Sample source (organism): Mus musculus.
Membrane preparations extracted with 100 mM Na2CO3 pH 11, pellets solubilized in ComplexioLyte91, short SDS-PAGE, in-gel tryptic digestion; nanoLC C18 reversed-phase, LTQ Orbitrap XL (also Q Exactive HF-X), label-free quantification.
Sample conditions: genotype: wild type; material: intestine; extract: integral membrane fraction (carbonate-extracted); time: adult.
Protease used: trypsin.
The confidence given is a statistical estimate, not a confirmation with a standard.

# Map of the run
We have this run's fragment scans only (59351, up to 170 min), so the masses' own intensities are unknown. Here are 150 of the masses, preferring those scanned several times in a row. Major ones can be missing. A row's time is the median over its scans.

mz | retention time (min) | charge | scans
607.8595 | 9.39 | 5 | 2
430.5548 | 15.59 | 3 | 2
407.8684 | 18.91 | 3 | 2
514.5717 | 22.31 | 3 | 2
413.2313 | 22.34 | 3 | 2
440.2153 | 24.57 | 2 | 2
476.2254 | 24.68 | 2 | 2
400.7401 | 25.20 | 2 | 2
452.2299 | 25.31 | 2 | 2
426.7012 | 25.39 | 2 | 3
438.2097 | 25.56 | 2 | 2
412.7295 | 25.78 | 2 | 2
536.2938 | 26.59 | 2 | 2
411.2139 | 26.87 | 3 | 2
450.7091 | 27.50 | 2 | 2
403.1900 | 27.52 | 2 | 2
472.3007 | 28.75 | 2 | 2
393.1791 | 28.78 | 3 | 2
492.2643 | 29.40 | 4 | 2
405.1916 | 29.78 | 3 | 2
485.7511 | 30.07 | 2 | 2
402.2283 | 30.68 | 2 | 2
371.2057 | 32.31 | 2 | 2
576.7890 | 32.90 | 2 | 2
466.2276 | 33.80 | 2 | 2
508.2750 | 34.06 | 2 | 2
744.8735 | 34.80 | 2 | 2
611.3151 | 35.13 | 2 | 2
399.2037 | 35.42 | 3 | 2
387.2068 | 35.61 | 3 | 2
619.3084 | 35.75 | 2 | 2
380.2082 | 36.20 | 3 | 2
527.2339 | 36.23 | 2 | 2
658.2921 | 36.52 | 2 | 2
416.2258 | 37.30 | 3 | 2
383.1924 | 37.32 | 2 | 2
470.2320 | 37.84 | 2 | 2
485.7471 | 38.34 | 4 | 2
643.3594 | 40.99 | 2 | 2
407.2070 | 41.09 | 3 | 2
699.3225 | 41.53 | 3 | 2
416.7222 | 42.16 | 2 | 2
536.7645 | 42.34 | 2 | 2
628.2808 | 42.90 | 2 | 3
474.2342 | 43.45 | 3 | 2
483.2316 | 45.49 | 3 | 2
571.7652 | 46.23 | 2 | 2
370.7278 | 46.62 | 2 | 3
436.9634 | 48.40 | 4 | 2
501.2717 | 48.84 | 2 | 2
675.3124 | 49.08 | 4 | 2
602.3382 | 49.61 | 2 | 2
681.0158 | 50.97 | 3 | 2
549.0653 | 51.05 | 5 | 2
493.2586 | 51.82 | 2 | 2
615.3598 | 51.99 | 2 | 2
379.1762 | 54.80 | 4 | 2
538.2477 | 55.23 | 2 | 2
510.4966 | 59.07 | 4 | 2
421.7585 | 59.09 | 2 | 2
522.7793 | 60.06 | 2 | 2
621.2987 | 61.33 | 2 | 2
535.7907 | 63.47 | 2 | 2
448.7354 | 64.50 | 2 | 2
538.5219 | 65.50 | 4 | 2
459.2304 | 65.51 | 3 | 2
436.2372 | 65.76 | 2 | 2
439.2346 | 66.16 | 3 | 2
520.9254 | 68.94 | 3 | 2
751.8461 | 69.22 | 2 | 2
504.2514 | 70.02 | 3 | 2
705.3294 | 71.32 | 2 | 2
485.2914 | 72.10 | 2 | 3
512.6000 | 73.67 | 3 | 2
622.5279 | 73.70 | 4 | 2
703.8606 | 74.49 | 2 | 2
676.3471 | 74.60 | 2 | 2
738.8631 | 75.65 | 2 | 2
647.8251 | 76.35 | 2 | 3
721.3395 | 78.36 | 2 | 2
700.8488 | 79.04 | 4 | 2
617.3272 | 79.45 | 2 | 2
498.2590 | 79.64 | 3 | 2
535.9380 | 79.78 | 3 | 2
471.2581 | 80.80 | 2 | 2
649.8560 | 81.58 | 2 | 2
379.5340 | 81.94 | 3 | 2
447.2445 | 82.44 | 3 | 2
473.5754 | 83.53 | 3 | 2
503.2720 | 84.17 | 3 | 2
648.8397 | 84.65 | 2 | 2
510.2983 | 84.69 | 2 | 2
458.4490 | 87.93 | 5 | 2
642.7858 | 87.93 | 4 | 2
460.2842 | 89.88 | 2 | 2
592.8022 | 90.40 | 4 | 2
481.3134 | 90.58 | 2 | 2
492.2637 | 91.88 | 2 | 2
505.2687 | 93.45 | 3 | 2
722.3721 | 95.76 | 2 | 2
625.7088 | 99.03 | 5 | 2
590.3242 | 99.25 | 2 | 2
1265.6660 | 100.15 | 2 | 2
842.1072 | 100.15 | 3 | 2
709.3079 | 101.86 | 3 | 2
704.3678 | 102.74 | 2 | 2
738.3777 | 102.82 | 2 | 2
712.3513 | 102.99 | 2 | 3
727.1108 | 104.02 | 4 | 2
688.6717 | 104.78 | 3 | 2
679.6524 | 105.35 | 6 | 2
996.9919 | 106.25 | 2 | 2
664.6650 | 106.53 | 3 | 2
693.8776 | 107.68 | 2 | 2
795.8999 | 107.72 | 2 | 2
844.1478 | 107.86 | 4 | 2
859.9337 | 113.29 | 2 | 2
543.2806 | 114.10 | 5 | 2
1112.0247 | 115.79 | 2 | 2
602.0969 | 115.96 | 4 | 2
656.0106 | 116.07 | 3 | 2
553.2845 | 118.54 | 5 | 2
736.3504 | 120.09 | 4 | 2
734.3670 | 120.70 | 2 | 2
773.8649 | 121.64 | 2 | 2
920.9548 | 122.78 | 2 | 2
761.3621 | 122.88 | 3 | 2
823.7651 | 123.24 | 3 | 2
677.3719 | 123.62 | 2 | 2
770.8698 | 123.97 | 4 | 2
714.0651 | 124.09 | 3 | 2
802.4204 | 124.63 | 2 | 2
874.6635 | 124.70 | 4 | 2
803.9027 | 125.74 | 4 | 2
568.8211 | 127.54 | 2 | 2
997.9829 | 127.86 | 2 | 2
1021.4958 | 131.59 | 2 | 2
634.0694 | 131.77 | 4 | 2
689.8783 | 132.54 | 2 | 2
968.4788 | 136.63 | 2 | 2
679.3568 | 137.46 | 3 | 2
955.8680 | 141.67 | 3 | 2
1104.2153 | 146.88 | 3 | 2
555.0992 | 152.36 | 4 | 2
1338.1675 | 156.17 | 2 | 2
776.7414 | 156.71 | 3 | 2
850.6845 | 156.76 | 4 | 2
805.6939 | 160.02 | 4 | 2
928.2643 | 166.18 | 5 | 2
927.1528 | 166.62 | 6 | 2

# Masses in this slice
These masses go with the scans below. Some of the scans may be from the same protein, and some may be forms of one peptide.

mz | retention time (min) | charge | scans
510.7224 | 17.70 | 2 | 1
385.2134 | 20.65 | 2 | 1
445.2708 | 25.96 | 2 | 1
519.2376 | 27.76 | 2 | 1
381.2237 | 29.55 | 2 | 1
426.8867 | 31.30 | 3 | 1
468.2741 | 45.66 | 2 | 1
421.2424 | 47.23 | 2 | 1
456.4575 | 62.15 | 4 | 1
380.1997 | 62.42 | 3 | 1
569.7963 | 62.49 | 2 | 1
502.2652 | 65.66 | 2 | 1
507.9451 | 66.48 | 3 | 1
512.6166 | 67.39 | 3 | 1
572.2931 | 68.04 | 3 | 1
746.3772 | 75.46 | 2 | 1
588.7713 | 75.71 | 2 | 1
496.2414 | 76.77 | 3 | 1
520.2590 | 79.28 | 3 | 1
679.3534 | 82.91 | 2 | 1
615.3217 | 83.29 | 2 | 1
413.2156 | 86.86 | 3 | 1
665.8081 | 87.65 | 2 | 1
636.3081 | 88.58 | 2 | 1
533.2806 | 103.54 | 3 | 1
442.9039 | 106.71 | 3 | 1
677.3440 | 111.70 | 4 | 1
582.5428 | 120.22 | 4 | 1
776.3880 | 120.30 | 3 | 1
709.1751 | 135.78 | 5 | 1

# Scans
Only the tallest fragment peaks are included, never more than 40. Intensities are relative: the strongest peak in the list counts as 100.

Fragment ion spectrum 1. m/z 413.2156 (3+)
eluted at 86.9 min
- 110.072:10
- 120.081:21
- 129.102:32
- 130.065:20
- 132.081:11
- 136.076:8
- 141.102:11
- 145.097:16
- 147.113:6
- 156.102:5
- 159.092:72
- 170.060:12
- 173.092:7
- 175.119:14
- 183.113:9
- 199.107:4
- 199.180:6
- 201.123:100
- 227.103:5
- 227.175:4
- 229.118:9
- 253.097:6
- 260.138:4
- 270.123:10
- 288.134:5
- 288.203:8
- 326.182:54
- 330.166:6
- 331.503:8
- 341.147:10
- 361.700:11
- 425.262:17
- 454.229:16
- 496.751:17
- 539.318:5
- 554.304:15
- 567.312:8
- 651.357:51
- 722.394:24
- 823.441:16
Call: DLWTAPEHLR [almost certain, 99%]
Fragment annotation: 175.119 y1, 288.203 y2, 425.262 y3, 554.304 y4, 651.357 y5, 326.182 y5²⁺, 722.394 y6, 361.700 y6²⁺, 823.441 y7, 229.118 b2, 496.751 y8-NH3²⁺, 201.123 a2, 145.097 int. TA-CO, 173.092 int. TA, 199.107 int. PE-CO, 227.103 int. PE, 260.138 int. WT-CO, 270.123 int. WT-H2O, 288.134 int. WT, 110.072 imm H, 159.092 imm W

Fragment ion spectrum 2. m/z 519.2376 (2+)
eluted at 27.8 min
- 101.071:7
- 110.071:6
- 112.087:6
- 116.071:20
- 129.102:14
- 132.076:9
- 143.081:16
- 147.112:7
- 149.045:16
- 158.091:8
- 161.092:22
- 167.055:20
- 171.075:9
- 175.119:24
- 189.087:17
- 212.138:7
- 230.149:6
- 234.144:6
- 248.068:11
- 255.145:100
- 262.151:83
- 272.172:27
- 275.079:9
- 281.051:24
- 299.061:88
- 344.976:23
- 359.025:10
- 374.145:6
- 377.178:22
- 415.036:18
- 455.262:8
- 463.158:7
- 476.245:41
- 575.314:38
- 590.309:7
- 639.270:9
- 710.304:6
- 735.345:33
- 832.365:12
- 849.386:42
Call: STNC[Carbamidomethyl]VVDSR [almost certain, 99%]
Fragment annotation: 175.119 y1, 262.151 y2, 377.178 y3, 476.245 y4, 575.314 y5, 735.345 y6, 849.386 y7, 189.087 b2, 463.158 b4, 158.091 y1-NH3, 832.365 y7-NH3, 171.075 b2-H2O, 161.092 a2, 275.079 int. NC[Carbamidomethyl], 374.145 int. NC[Carbamidomethyl]V, 112.087 imm R-NH3

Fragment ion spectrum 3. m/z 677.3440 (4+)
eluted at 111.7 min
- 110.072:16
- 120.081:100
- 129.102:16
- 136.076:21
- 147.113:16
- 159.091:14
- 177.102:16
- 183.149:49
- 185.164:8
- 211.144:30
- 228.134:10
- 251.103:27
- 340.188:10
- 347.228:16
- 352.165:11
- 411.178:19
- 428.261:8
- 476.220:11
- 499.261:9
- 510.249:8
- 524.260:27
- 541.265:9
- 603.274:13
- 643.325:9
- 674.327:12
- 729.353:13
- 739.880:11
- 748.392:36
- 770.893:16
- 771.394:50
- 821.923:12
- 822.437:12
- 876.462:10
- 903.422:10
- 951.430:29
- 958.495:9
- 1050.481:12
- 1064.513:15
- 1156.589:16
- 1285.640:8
Call: WSHIPSENIFPLETNETNHISLK [highly likely, 90%]
Fragment annotation: 147.113 y1, 347.228 y3, 1156.589 y10, 1285.640 y11, 643.325 y11²⁺, 748.392 y13²⁺, 499.261 y13³⁺, 821.923 y14²⁺, 411.178 b3, 524.260 b4, 951.430 b8, 476.220 b8²⁺, 1064.513 b9, 129.102 y1-H2O, 739.880 y13-NH3²⁺, 183.149 int. IP-CO, 211.144 int. IP, 228.134 int. NI, 340.188 int. PLE, 541.265 int. PSENI, 110.072 imm H, 120.081 imm F, 159.091 imm W

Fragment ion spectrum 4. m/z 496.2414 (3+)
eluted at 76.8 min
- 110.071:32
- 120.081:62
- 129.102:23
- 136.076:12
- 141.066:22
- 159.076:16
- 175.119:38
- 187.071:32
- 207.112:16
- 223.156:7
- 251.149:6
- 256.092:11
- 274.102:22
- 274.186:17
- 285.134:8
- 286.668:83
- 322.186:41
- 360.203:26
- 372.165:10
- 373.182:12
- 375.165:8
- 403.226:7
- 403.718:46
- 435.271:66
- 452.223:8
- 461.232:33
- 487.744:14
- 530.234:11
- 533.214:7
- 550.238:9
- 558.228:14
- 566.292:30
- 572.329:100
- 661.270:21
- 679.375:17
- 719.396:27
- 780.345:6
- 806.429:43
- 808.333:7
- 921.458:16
Call: RTDC[Carbamidomethyl]QFLYEVR [almost certain, 99%]
Fragment annotation: 175.119 y1, 274.186 y2, 403.226 y3, 566.292 y4, 679.375 y5, 373.182 b3, 533.214 b4, 661.270 b5, 808.333 b6, 780.345 a6, 120.081 imm F, 136.076 imm Y
Likely also present: ADSFHIFR [z=2] - 187.071 b2, 274.102 b3, 322.186 y2, 435.271 y3, 558.228 b5, 572.329 y4, 719.396 y5, 806.429 y6, 921.458 y7

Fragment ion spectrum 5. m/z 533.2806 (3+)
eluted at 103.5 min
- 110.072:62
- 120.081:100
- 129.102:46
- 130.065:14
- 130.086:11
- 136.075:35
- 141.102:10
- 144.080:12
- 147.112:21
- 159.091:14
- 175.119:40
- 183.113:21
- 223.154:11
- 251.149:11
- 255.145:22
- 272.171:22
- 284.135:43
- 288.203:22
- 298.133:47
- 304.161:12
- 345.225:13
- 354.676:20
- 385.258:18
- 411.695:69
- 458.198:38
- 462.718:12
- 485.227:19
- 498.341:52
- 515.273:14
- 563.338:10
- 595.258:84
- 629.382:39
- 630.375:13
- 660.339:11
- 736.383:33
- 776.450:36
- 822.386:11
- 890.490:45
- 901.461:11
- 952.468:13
Call: DRADHLNFMLLPR [almost certain, 99%]
Fragment annotation: 175.119 y1, 272.171 y2, 385.258 y3, 498.341 y4, 629.382 y5, 776.450 y6, 890.490 y7, 458.198 b4, 595.258 b5, 298.133 b5²⁺, 354.676 b6²⁺, 822.386 b7, 411.695 b7²⁺, 485.227 b8²⁺, 255.145 y2-NH3, 223.154 int. HL-CO, 251.149 int. HL, 110.072 imm H, 120.081 imm F

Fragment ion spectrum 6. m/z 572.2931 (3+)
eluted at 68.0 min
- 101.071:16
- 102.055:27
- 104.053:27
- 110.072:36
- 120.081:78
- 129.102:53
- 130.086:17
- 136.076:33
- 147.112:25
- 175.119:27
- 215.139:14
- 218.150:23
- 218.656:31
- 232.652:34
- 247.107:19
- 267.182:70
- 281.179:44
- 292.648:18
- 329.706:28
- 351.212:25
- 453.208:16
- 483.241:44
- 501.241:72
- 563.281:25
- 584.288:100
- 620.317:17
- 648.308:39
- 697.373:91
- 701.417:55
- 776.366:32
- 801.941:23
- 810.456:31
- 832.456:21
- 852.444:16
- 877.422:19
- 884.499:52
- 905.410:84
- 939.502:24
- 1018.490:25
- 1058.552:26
Call: RSEQFQEILTGHNR [almost certain, 99%]
Fragment annotation: 175.119 y1, 483.241 y4, 584.288 y5, 292.648 y5²⁺, 697.373 y6, 810.456 y7, 939.502 y8, 501.241 b4, 648.308 b5, 776.366 b6, 905.410 b7, 453.208 b7²⁺, 1018.490 b8, 620.317 a5, 215.139 int. LT, 101.071 imm Q, 102.055 imm E, 110.072 imm H, 120.081 imm F
Likely also present: LPRPPPPEMPESLKK [z=3] - 147.112 y1, 701.417 y6, 832.456 y7, 884.499 b8, 1058.552 y9

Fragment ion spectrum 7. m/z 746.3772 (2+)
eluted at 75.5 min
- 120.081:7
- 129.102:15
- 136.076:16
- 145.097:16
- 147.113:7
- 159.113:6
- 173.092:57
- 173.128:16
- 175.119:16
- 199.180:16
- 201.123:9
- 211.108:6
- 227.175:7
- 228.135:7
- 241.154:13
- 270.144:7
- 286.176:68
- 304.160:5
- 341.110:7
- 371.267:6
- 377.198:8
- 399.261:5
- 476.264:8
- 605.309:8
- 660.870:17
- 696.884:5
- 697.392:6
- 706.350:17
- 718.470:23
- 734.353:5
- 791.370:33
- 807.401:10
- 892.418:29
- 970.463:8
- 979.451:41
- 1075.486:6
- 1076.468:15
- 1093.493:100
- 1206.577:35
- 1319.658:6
Call: TALINSTGEEVAMR [almost certain, 99%]
Fragment annotation: 175.119 y1, 377.198 y3, 476.264 y4, 605.309 y5, 734.353 y6, 791.370 y7, 892.418 y8, 979.451 y9, 1093.493 y10, 1206.577 y11, 1319.658 y12, 173.092 b2, 286.176 b3, 399.261 b4, 1075.486 y10-H2O, 1076.468 y10-NH3, 145.097 a2, 371.267 a4, 199.180 int. LI-CO, 227.175 int. LI, 228.135 int. IN

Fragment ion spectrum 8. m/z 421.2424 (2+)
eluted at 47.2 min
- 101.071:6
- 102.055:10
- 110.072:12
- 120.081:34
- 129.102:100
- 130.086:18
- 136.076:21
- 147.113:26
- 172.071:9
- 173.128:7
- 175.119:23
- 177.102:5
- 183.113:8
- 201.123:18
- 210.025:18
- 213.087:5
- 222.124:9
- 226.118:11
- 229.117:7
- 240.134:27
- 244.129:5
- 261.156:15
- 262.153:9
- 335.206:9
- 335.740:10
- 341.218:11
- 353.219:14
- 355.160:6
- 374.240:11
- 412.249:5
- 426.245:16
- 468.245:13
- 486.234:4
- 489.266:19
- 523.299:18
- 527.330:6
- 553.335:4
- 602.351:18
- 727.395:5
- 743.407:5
Call: [Gln->pyro-Glu]-QKIDLNK [almost certain, 99%]
Fragment annotation: 147.113 y1, 261.156 y2, 374.240 y3, 489.266 y4, 602.351 y5, 240.134 b2, 353.219 b3, 468.245 b4, 129.102 y1-H2O, 130.086 y1-NH3, 244.129 y2-NH3, 222.124 b2-H2O, 335.206 b3-H2O, 101.071 imm Q

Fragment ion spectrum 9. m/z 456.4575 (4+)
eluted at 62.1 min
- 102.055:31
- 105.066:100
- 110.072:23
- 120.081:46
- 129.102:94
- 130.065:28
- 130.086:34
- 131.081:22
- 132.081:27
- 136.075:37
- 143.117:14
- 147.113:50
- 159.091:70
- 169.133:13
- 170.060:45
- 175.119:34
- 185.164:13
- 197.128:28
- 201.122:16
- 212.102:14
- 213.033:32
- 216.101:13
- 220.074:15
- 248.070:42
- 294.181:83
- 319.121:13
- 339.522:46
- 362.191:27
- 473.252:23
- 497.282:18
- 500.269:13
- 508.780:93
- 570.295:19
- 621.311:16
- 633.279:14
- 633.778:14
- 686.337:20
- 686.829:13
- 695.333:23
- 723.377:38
Call: SC[Carbamidomethyl]WEEDPEKRPDFK [highly likely, 90%]
Fragment annotation: 147.113 y1, 294.181 y2, 508.780 y8²⁺, 339.522 y8³⁺, 695.333 y11²⁺, 248.070 b2, 129.102 y1-H2O, 130.086 y1-NH3, 500.269 y8-NH3²⁺, 220.074 a2, 497.282 int. KRPD, 723.377 int. PEKRPD, 102.055 imm E, 120.081 imm F, 159.091 imm W

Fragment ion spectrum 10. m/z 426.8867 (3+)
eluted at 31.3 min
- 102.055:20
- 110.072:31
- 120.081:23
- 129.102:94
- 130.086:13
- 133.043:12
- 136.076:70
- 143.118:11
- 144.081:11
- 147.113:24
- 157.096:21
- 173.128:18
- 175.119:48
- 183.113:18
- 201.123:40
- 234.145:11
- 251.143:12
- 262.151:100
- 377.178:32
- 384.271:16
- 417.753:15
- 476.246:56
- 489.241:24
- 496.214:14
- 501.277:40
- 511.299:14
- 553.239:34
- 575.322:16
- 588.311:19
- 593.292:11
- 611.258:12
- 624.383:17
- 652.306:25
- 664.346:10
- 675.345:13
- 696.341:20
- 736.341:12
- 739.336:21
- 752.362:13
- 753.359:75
Against scan 2, this peptide measures about 241.18 Da heavier. The peaks in common include scan 2's y1, y2, y3 and y4.
Call: LKSTNC[Carbamidomethyl]VVDSR [highly likely, 95%]
Fragment annotation: 175.119 y1, 262.151 y2, 377.178 y3, 476.246 y4, 133.043 imm C(cam)

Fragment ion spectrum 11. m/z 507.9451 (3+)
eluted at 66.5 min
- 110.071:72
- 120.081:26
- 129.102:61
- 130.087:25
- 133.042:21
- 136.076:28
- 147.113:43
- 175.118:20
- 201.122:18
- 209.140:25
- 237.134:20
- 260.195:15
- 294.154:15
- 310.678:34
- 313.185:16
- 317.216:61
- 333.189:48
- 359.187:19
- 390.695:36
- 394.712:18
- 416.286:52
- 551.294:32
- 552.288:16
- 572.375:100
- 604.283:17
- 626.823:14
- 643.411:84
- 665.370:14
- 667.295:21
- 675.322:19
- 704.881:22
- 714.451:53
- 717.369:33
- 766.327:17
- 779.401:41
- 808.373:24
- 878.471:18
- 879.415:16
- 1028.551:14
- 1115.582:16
Call: IGVHSGPC[Carbamidomethyl]AAGVVGIK [almost certain, 99%]
Fragment annotation: 147.113 y1, 260.195 y2, 317.216 y3, 416.286 y4, 572.375 y6, 643.411 y7, 714.451 y8, 1028.551 y11, 1115.582 y12, 626.823 y13²⁺, 704.881 y15²⁺, 551.294 b6, 808.373 b8, 879.415 b9, 129.102 y1-H2O, 130.087 y1-NH3, 209.140 int. VH-CO, 237.134 int. VH, 294.154 int. GVH, 313.185 int. GVVG, 110.071 imm H, 133.042 imm C(cam)

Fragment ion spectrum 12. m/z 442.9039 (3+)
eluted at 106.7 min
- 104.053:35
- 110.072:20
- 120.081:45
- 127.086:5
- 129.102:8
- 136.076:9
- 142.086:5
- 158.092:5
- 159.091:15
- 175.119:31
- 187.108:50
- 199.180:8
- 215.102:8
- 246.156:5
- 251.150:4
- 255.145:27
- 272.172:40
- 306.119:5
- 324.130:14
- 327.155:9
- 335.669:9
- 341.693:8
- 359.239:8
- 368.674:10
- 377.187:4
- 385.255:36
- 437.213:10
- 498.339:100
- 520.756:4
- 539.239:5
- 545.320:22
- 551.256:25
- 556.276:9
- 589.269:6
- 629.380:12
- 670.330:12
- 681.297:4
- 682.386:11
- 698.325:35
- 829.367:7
Compared with scan 5, the neutral mass is about 271.13 Da lighter. The peaks in common include scan 5's y1, y2, y3, y4 and y5. Shifted by that mass: that scan's b5 to 324.130 (b3 here), b7 to 551.256 (b5 here).
Call: ADHLNFMLLPR [almost certain, 99%]
Fragment annotation: 175.119 y1, 272.172 y2, 385.255 y3, 498.339 y4, 629.380 y5, 324.130 b3, 437.213 b4, 551.256 b5, 698.325 b6, 829.367 b7, 158.092 y1-NH3, 255.145 y2-NH3, 306.119 b3-H2O, 681.297 b6-NH3, 670.330 a6, 251.150 int. HL, 104.053 imm M, 110.072 imm H, 120.081 imm F

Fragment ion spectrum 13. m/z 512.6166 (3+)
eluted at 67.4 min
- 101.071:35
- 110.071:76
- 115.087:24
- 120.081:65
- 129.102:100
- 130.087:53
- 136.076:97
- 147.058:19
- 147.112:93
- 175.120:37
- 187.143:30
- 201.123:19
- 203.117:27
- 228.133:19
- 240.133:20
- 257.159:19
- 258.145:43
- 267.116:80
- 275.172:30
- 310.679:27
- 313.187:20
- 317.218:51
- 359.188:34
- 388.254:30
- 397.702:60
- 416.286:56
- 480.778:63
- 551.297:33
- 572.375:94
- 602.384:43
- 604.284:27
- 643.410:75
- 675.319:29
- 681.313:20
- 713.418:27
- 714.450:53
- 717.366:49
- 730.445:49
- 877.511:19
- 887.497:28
Call: IGVHSGPC[Propionamide]AAGVVGIK [about even, 40%]
Fragment annotation: 147.112 y1, 317.218 y3, 416.286 y4, 572.375 y6, 643.410 y7, 714.450 y8, 551.297 b6, 129.102 y1-H2O, 130.087 y1-NH3, 228.133 int. AGV, 313.187 int. GVVG, 110.071 imm H

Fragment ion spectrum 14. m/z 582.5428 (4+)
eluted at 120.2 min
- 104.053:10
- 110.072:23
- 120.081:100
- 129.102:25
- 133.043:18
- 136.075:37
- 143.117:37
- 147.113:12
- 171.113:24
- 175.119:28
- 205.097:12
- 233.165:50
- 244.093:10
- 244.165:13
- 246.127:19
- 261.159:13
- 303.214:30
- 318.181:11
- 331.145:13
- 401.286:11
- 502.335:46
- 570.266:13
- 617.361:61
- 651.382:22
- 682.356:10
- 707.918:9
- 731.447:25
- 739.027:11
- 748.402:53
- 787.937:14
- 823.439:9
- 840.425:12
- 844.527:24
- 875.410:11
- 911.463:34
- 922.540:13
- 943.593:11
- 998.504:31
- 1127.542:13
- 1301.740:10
Call: IFGLFHDQKNESYMDTLIR [almost certain, 99%]
Fragment annotation: 175.119 y1, 401.286 y3, 502.335 y4, 617.361 y5, 748.402 y6, 911.463 y7, 998.504 y8, 1127.542 y9, 875.410 y14²⁺, 261.159 b2, 318.181 b3, 233.165 a2, 143.117 int. GL-CO, 171.113 int. GL, 205.097 int. FG, 244.093 int. DQ, 104.053 imm M, 110.072 imm H, 120.081 imm F, 136.075 imm Y

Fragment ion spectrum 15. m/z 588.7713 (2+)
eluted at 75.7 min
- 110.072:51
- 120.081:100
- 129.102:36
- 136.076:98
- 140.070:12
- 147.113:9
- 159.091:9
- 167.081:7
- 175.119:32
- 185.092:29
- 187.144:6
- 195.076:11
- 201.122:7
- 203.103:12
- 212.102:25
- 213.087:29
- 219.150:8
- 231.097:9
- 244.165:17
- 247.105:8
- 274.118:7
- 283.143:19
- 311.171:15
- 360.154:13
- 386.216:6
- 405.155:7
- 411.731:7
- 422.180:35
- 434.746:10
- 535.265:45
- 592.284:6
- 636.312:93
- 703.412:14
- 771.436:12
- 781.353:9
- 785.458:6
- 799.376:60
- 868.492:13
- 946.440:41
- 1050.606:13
Call: ETFYTLSC[Carbamidomethyl]R [almost certain, 99%]
Fragment annotation: 175.119 y1, 422.180 y3, 535.265 y4, 636.312 y5, 799.376 y6, 946.440 y7, 231.097 b2, 405.155 y3-NH3, 213.087 b2-H2O, 360.154 b3-H2O, 203.103 a2, 201.122 int. LS, 120.081 imm F, 136.076 imm Y

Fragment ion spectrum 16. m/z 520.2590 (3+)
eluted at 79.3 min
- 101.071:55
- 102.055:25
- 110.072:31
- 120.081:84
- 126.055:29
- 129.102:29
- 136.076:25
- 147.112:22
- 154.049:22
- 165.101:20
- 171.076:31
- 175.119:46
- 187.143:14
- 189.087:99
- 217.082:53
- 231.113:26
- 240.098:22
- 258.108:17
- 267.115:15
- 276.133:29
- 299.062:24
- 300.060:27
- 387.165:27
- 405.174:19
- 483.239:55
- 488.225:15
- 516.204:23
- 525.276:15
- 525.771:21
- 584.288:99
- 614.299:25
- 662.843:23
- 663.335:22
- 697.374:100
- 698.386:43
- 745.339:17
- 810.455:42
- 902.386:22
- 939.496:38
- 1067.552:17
Relative to scan 6, this peptide measures about 156.10 Da lighter. Shared peaks include scan 6's y1, y4, y5, y6, y7 and y8.
Call: SEQFQEILTGHNR [almost certain, 99%]
Fragment annotation: 175.119 y1, 483.239 y4, 584.288 y5, 697.374 y6, 810.455 y7, 939.496 y8, 1067.552 y9, 217.082 b2, 525.276 y9-H2O²⁺, 525.771 y9-NH3²⁺, 662.843 y11-H2O²⁺, 663.335 y11-NH3²⁺, 189.087 a2, 240.098 int. EQ-H2O, 258.108 int. EQ, 276.133 int. QF, 387.165 int. EQF-H2O, 405.174 int. EQF, 101.071 imm Q, 102.055 imm E, 110.072 imm H, 120.081 imm F

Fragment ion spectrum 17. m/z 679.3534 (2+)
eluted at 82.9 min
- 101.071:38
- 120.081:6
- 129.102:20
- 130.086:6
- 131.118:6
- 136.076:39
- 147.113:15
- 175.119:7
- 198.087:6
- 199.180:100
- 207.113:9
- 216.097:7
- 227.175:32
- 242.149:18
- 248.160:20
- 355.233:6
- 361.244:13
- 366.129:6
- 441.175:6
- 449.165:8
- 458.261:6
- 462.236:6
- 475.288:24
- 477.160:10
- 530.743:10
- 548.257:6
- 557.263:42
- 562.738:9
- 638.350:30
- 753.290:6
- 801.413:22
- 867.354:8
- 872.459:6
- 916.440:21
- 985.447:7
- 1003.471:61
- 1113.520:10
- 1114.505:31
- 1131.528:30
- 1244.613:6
Call: LLQSDYYNLTK [almost certain, 99%]
Fragment annotation: 147.113 y1, 248.160 y2, 361.244 y3, 475.288 y4, 638.350 y5, 801.413 y6, 916.440 y7, 1003.471 y8, 1131.528 y9, 1244.613 y10, 227.175 b2, 355.233 b3, 129.102 y1-H2O, 130.086 y1-NH3, 458.261 y4-NH3, 1113.520 y9-H2O, 1114.505 y9-NH3, 557.263 y9-H2O²⁺, 199.180 a2, 198.087 int. QS-H2O, 216.097 int. QS, 242.149 int. LQ, 366.129 int. SDY, 441.175 int. YYN, 101.071 imm Q, 136.076 imm Y

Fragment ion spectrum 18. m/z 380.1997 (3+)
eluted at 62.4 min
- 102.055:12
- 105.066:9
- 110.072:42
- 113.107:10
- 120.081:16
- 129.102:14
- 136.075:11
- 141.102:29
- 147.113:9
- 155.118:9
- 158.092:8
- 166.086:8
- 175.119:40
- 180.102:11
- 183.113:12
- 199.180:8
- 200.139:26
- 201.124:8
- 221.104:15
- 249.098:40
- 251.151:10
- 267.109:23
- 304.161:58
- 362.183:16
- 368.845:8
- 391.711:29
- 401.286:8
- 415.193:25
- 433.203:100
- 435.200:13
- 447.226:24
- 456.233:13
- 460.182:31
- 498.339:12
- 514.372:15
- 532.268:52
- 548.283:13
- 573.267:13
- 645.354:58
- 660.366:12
Call: NLEHLVEER [almost certain, 99%]
Fragment annotation: 175.119 y1, 304.161 y2, 433.203 y3, 532.268 y4, 645.354 y5, 391.711 y6²⁺, 456.233 y7²⁺, 158.092 y1-NH3, 415.193 y3-H2O, 447.226 y7-H2O²⁺, 200.139 a2, 249.098 int. EH-H2O, 251.151 int. HL, 267.109 int. EH, 102.055 imm E, 110.072 imm H

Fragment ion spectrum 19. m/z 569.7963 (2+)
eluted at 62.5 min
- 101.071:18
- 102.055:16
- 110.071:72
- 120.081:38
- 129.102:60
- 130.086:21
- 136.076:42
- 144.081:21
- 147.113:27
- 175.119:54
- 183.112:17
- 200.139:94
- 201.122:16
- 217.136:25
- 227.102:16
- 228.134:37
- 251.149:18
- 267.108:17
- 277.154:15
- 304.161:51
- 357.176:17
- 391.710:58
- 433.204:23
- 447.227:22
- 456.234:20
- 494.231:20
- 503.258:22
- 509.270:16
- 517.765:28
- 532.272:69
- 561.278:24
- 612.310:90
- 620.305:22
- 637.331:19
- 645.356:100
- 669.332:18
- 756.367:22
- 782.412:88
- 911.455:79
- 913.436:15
Same neutral mass as scan 18, at another charge and at about the same time. Recurring here: that scan's y1, y2, y3, y4, y5, y6²⁺ and y7²⁺.
Call: NLEHLVEER [almost certain, 99%]
Fragment annotation: 175.119 y1, 304.161 y2, 433.204 y3, 532.272 y4, 645.356 y5, 782.412 y6, 391.710 y6²⁺, 911.455 y7, 456.234 y7²⁺, 228.134 b2, 357.176 b3, 494.231 b4, 447.227 y7-H2O²⁺, 200.139 a2, 561.278 parent-NH3²⁺, 251.149 int. HL, 267.108 int. EH, 102.055 imm E, 110.071 imm H

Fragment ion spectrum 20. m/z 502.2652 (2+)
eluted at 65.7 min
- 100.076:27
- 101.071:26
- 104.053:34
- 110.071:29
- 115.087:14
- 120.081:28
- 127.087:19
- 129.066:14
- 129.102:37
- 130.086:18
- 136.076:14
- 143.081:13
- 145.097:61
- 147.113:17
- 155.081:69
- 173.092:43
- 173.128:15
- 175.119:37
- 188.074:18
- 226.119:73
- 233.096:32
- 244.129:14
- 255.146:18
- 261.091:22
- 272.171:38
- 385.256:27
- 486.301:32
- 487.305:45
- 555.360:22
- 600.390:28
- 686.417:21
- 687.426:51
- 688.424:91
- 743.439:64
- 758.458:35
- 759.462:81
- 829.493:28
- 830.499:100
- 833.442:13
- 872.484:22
Call: MESTGLPLR [highly likely, 95%]
Fragment annotation: 175.119 y1, 385.256 y3, 555.360 y5, 743.439 y7, 872.484 y8, 261.091 b2, 233.096 a2, 104.053 imm M

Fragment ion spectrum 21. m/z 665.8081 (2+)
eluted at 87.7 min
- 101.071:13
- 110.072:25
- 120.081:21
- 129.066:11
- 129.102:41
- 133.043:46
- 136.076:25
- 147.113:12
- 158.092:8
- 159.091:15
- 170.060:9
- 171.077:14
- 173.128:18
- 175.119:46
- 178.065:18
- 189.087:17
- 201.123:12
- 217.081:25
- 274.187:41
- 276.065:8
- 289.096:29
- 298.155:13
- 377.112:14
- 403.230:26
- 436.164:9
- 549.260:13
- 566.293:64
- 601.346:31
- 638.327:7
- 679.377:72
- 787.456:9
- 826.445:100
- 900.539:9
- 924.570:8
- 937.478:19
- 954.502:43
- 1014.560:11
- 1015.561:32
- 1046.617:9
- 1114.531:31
Relative to scan 4, this peptide measures about 156.10 Da lighter. The peaks in common include scan 4's y1, y2, y3, y4 and y5. Shifted by that mass: scan 4's b3 to 217.081 (b2 here), b4 to 377.112 (b3 here).
Call: TDC[Carbamidomethyl]QFLYEVR [almost certain, 99%]
Fragment annotation: 175.119 y1, 274.187 y2, 403.230 y3, 566.293 y4, 679.377 y5, 826.445 y6, 954.502 y7, 1114.531 y8, 217.081 b2, 377.112 b3, 158.092 y1-NH3, 937.478 y7-NH3, 189.087 a2, 276.065 int. DC[Carbamidomethyl], 289.096 int. C[Carbamidomethyl]Q, 436.164 int. C[Carbamidomethyl]QF, 101.071 imm Q, 120.081 imm F, 133.043 imm C(cam), 136.076 imm Y

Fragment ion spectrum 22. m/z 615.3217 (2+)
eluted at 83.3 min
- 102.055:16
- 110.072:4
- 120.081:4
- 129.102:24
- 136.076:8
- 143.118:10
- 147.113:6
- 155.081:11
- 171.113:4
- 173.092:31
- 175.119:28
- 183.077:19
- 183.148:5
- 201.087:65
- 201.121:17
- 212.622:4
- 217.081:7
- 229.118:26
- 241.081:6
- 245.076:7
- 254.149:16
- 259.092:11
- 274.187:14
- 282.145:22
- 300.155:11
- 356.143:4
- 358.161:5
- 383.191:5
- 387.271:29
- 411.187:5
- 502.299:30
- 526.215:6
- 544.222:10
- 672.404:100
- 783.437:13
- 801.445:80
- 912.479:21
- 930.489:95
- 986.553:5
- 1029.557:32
Call: EAVEEGLDIVR [almost certain, 99%]
Fragment annotation: 175.119 y1, 274.187 y2, 387.271 y3, 502.299 y4, 672.404 y6, 801.445 y7, 930.489 y8, 1029.557 y9, 201.087 b2, 300.155 b3, 783.437 y7-H2O, 912.479 y8-H2O, 183.077 b2-H2O, 282.145 b3-H2O, 411.187 b4-H2O, 102.055 a1, 173.092 a2, 143.118 int. AV-CO, 171.113 int. AV, 201.121 int. VE-CO, 229.118 int. VE, 241.081 int. EE-H2O, 259.092 int. EE, 358.161 int. VEE

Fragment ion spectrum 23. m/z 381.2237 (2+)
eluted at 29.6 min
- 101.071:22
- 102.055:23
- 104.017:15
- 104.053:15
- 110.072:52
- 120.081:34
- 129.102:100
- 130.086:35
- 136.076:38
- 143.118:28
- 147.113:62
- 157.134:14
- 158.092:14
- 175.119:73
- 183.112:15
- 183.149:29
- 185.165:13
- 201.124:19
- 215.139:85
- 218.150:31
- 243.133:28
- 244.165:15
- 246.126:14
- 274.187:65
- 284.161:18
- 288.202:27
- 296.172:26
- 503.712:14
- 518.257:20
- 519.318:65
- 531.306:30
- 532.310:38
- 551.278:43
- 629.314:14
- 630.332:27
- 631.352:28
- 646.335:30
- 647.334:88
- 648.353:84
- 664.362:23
Call: IESTLAK [highly likely, 90%]
Fragment annotation: 147.113 y1, 218.150 y2, 519.318 y5, 648.353 y6, 243.133 b2, 129.102 y1-H2O, 130.086 y1-NH3, 201.124 y2-NH3, 215.139 a2, 102.055 imm E

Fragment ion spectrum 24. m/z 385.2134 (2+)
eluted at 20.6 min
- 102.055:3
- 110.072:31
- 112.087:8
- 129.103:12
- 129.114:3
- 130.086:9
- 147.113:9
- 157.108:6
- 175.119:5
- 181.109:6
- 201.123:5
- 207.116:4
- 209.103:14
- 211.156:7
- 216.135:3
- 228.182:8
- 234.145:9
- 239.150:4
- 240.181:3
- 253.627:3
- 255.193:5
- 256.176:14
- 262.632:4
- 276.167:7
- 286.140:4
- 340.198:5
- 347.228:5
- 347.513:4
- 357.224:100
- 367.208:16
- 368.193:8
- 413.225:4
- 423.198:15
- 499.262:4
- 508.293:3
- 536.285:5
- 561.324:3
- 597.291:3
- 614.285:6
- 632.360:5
Call: HAVDISK [almost certain, 99%]
Fragment annotation: 147.113 y1, 234.145 y2, 347.228 y3, 561.324 y5, 632.360 y6, 209.103 b2, 423.198 b4, 536.285 b5, 129.103 y1-H2O, 130.086 y1-NH3, 216.135 y2-H2O, 181.109 a2, 286.140 int. AVD, 110.072 imm H

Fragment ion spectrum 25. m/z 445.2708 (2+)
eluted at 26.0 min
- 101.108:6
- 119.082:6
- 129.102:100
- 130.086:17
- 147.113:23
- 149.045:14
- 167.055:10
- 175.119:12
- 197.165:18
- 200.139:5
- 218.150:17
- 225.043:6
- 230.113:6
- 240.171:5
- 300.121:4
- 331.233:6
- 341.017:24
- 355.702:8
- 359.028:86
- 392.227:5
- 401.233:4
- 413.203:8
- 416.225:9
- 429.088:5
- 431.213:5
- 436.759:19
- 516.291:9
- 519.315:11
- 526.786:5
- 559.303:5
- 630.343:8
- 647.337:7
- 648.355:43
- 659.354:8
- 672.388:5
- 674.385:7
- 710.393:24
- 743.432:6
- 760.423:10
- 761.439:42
Relative to scan 23, the neutral mass is about 128.09 Da heavier. Shared peaks include scan 23's y1, y2, y5 and y6.
Call: KIESTLAK [almost certain, 99%]
Fragment annotation: 147.113 y1, 218.150 y2, 331.233 y3, 519.315 y5, 648.355 y6, 761.439 y7, 559.303 b5, 672.388 b6, 743.432 b7, 129.102 y1-H2O, 130.086 y1-NH3, 200.139 y2-H2O, 630.343 y6-H2O, 101.108 a1, 436.759 parent-NH3²⁺, 431.213 int. IEST

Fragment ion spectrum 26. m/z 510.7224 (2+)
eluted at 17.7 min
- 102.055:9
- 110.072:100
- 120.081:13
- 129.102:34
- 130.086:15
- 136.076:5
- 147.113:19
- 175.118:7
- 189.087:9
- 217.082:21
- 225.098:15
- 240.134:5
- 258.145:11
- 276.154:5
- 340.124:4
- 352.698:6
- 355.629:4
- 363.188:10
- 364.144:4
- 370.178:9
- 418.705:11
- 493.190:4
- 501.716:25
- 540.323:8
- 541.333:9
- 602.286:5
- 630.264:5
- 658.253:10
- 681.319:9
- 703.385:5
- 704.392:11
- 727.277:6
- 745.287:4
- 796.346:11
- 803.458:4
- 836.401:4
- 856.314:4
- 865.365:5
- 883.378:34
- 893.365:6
Call: HSDGNFSEK [almost certain, 99%]
Fragment annotation: 147.113 y1, 276.154 y2, 363.188 y3, 681.319 y6, 796.346 y7, 883.378 y8, 225.098 b2, 340.124 b3, 658.253 b6, 745.287 b7, 129.102 y1-H2O, 130.086 y1-NH3, 258.145 y2-H2O, 865.365 y8-H2O, 727.277 b7-H2O, 364.144 b7-H2O²⁺, 856.314 b8-H2O, 630.264 a6, 501.716 parent-H2O²⁺, 189.087 int. SE-CO, 217.082 int. SE, 102.055 imm E, 110.072 imm H, 120.081 imm F

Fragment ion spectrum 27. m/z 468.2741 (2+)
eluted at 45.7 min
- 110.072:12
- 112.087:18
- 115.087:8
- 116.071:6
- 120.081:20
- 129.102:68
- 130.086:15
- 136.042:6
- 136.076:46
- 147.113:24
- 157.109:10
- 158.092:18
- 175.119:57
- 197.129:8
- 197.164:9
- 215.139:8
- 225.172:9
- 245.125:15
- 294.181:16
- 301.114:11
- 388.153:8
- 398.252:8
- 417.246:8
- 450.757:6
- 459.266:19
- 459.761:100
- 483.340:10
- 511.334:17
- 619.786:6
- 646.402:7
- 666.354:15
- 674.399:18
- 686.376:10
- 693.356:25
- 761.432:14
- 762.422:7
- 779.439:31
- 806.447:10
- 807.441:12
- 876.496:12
Call: RLQLYSR [almost certain, 99%]
Fragment annotation: 175.119 y1, 666.354 y5, 779.439 y6, 398.252 b3, 511.334 b4, 674.399 b5, 761.432 b6, 157.109 y1-H2O, 158.092 y1-NH3, 245.125 y2-NH3, 762.422 y6-NH3, 483.340 a4, 646.402 a5, 459.266 parent-H2O²⁺, 459.761 parent-NH3²⁺, 112.087 imm R-NH3, 136.076 imm Y

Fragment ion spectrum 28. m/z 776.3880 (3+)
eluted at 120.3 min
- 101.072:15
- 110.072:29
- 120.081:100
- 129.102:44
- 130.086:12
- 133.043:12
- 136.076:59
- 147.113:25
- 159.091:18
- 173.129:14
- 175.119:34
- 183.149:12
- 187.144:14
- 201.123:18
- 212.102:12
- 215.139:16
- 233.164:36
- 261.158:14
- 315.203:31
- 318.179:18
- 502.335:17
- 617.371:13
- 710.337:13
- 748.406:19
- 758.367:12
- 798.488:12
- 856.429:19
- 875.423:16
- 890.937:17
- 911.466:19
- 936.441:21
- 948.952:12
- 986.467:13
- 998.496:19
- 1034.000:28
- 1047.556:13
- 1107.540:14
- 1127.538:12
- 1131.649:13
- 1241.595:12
The same neutral mass as scan 14, at another charge and at about the same time. The peaks in common include that scan's y1, y4, y5, y6, y7, y8, y9 and y14²⁺.
Call: IFGLFHDQKNESYMDTLIR [almost certain, 99%]
Fragment annotation: 175.119 y1, 502.335 y4, 617.371 y5, 748.406 y6, 911.466 y7, 998.496 y8, 1127.538 y9, 1241.595 y10, 875.423 y14²⁺, 948.952 y15²⁺, 1034.000 y17²⁺, 1107.540 y18²⁺, 261.158 b2, 318.179 b3, 233.164 a2, 187.144 int. TL-CO, 215.139 int. TL, 101.072 imm Q, 110.072 imm H, 120.081 imm F, 136.076 imm Y

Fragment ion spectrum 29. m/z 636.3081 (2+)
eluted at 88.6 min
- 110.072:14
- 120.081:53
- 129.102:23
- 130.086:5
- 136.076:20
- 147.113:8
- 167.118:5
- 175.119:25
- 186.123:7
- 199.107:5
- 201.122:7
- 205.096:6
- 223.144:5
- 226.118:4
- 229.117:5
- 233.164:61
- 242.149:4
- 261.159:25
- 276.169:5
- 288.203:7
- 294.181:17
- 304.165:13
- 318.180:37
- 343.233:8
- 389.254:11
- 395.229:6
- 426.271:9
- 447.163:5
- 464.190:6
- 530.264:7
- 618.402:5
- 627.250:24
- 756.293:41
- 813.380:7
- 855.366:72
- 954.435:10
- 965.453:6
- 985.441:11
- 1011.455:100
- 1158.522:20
Call: IFGVVEYC[Carbamidomethyl]ER [almost certain, 99%]
Fragment annotation: 175.119 y1, 304.165 y2, 464.190 y3, 627.250 y4, 756.293 y5, 855.366 y6, 954.435 y7, 1011.455 y8, 1158.522 y9, 261.159 b2, 318.180 b3, 447.163 y3-NH3, 233.164 a2, 201.122 int. VE-CO, 205.096 int. FG, 229.117 int. VE, 120.081 imm F, 136.076 imm Y

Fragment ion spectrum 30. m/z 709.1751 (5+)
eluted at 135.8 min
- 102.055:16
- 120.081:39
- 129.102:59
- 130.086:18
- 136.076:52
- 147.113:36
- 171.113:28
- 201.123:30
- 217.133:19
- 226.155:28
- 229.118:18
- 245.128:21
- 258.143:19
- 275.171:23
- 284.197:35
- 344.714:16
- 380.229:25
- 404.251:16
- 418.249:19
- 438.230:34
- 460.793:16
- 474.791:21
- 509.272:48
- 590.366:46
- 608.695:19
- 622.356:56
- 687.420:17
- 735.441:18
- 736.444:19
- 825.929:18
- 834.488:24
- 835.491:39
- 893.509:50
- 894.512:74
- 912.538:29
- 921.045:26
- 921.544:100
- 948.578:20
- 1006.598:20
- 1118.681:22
Call: VENSYGKPFRPDLFLETADEKELEVYLLVK [about even, 60%]
Fragment annotation: 147.113 y1, 229.118 b2, 825.929 b14²⁺, 129.102 y1-H2O, 130.086 y1-NH3, 201.123 a2, 102.055 imm E, 120.081 imm F, 136.076 imm Y
Likely also present: LGIPGPKPLPFLGTILAYQK [z=3] - 171.113 b2, 275.171 y2, 284.197 b3, 509.272 y4, 622.356 y5, 735.441 y6, 893.509 y8, 1006.598 y9

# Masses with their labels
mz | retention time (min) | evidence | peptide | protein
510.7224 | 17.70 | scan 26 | HSDGNFSEK | Gucy2c
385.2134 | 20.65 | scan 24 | HAVDISK | Gucy2c
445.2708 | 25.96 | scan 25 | KIESTLAK | Gucy2c
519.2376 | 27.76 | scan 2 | STNC[Carbamidomethyl]VVDSR | Gucy2c
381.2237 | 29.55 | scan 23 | IESTLAK | Gucy2c
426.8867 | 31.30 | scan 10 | LKSTNC[Carbamidomethyl]VVDSR | Gucy2c
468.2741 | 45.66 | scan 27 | RLQLYSR | Gucy2c
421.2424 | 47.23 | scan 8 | [Gln->pyro-Glu]-QKIDLNK | Gucy2c
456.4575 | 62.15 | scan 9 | SC[Carbamidomethyl]WEEDPEKRPDFK | Gucy2c
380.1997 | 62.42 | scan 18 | NLEHLVEER | Gucy2c
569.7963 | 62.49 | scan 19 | NLEHLVEER | Gucy2c
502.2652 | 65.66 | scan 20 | MESTGLPLR | Gucy2c
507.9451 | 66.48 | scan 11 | IGVHSGPC[Carbamidomethyl]AAGVVGIK | Gucy2c
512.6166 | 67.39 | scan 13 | IGVHSGPC[Propionamide]AAGVVGIK (only a guess) | Gucy2c, if the peptide is right
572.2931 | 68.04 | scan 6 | RSEQFQEILTGHNR | Gucy2c
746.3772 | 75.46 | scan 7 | TALINSTGEEVAMR | Lmna
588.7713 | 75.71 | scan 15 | ETFYTLSC[Carbamidomethyl]R | Gucy2c
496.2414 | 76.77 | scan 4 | RTDC[Carbamidomethyl]QFLYEVR | Gucy2c
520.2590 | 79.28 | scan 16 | SEQFQEILTGHNR | Gucy2c
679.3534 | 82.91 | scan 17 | LLQSDYYNLTK | Gucy2c
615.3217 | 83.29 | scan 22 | EAVEEGLDIVR | Gucy2c
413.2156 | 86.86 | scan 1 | DLWTAPEHLR | Gucy2c
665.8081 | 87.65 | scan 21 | TDC[Carbamidomethyl]QFLYEVR | Gucy2c
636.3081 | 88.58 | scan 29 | IFGVVEYC[Carbamidomethyl]ER | Gucy2c
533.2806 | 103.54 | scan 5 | DRADHLNFMLLPR | Gucy2c
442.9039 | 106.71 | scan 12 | ADHLNFMLLPR | Gucy2c
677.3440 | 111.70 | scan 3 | WSHIPSENIFPLETNETNHISLK | Gucy2c
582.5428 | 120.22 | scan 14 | IFGLFHDQKNESYMDTLIR | Gucy2c
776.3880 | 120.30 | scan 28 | IFGLFHDQKNESYMDTLIR | Gucy2c
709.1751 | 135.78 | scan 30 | VENSYGKPFRPDLFLETADEKELEVYLLVK (uncertain) | Gucy2c, if the peptide is right

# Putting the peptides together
- Scans 1, 2, 3, 4, 5, 6, 8, 9, 10, 11, 12, 14, 15, 16, 17, 18, 19, 20, 21, 22, 23, 24, 25, 26, 27, 28 and 29: 25 peptides of Guanylyl cyclase C (Gucy2c, Q3UWA6). These scans cover residues 56-66, 228-241, 468-490, 520-546, 557-566, 615-625, 644-653, 678-686, 725-781, 790-802, 888-894, 920-935, 952-960 and 973-983 of its 1072 residues. Scans 13 and 30 may belong here too.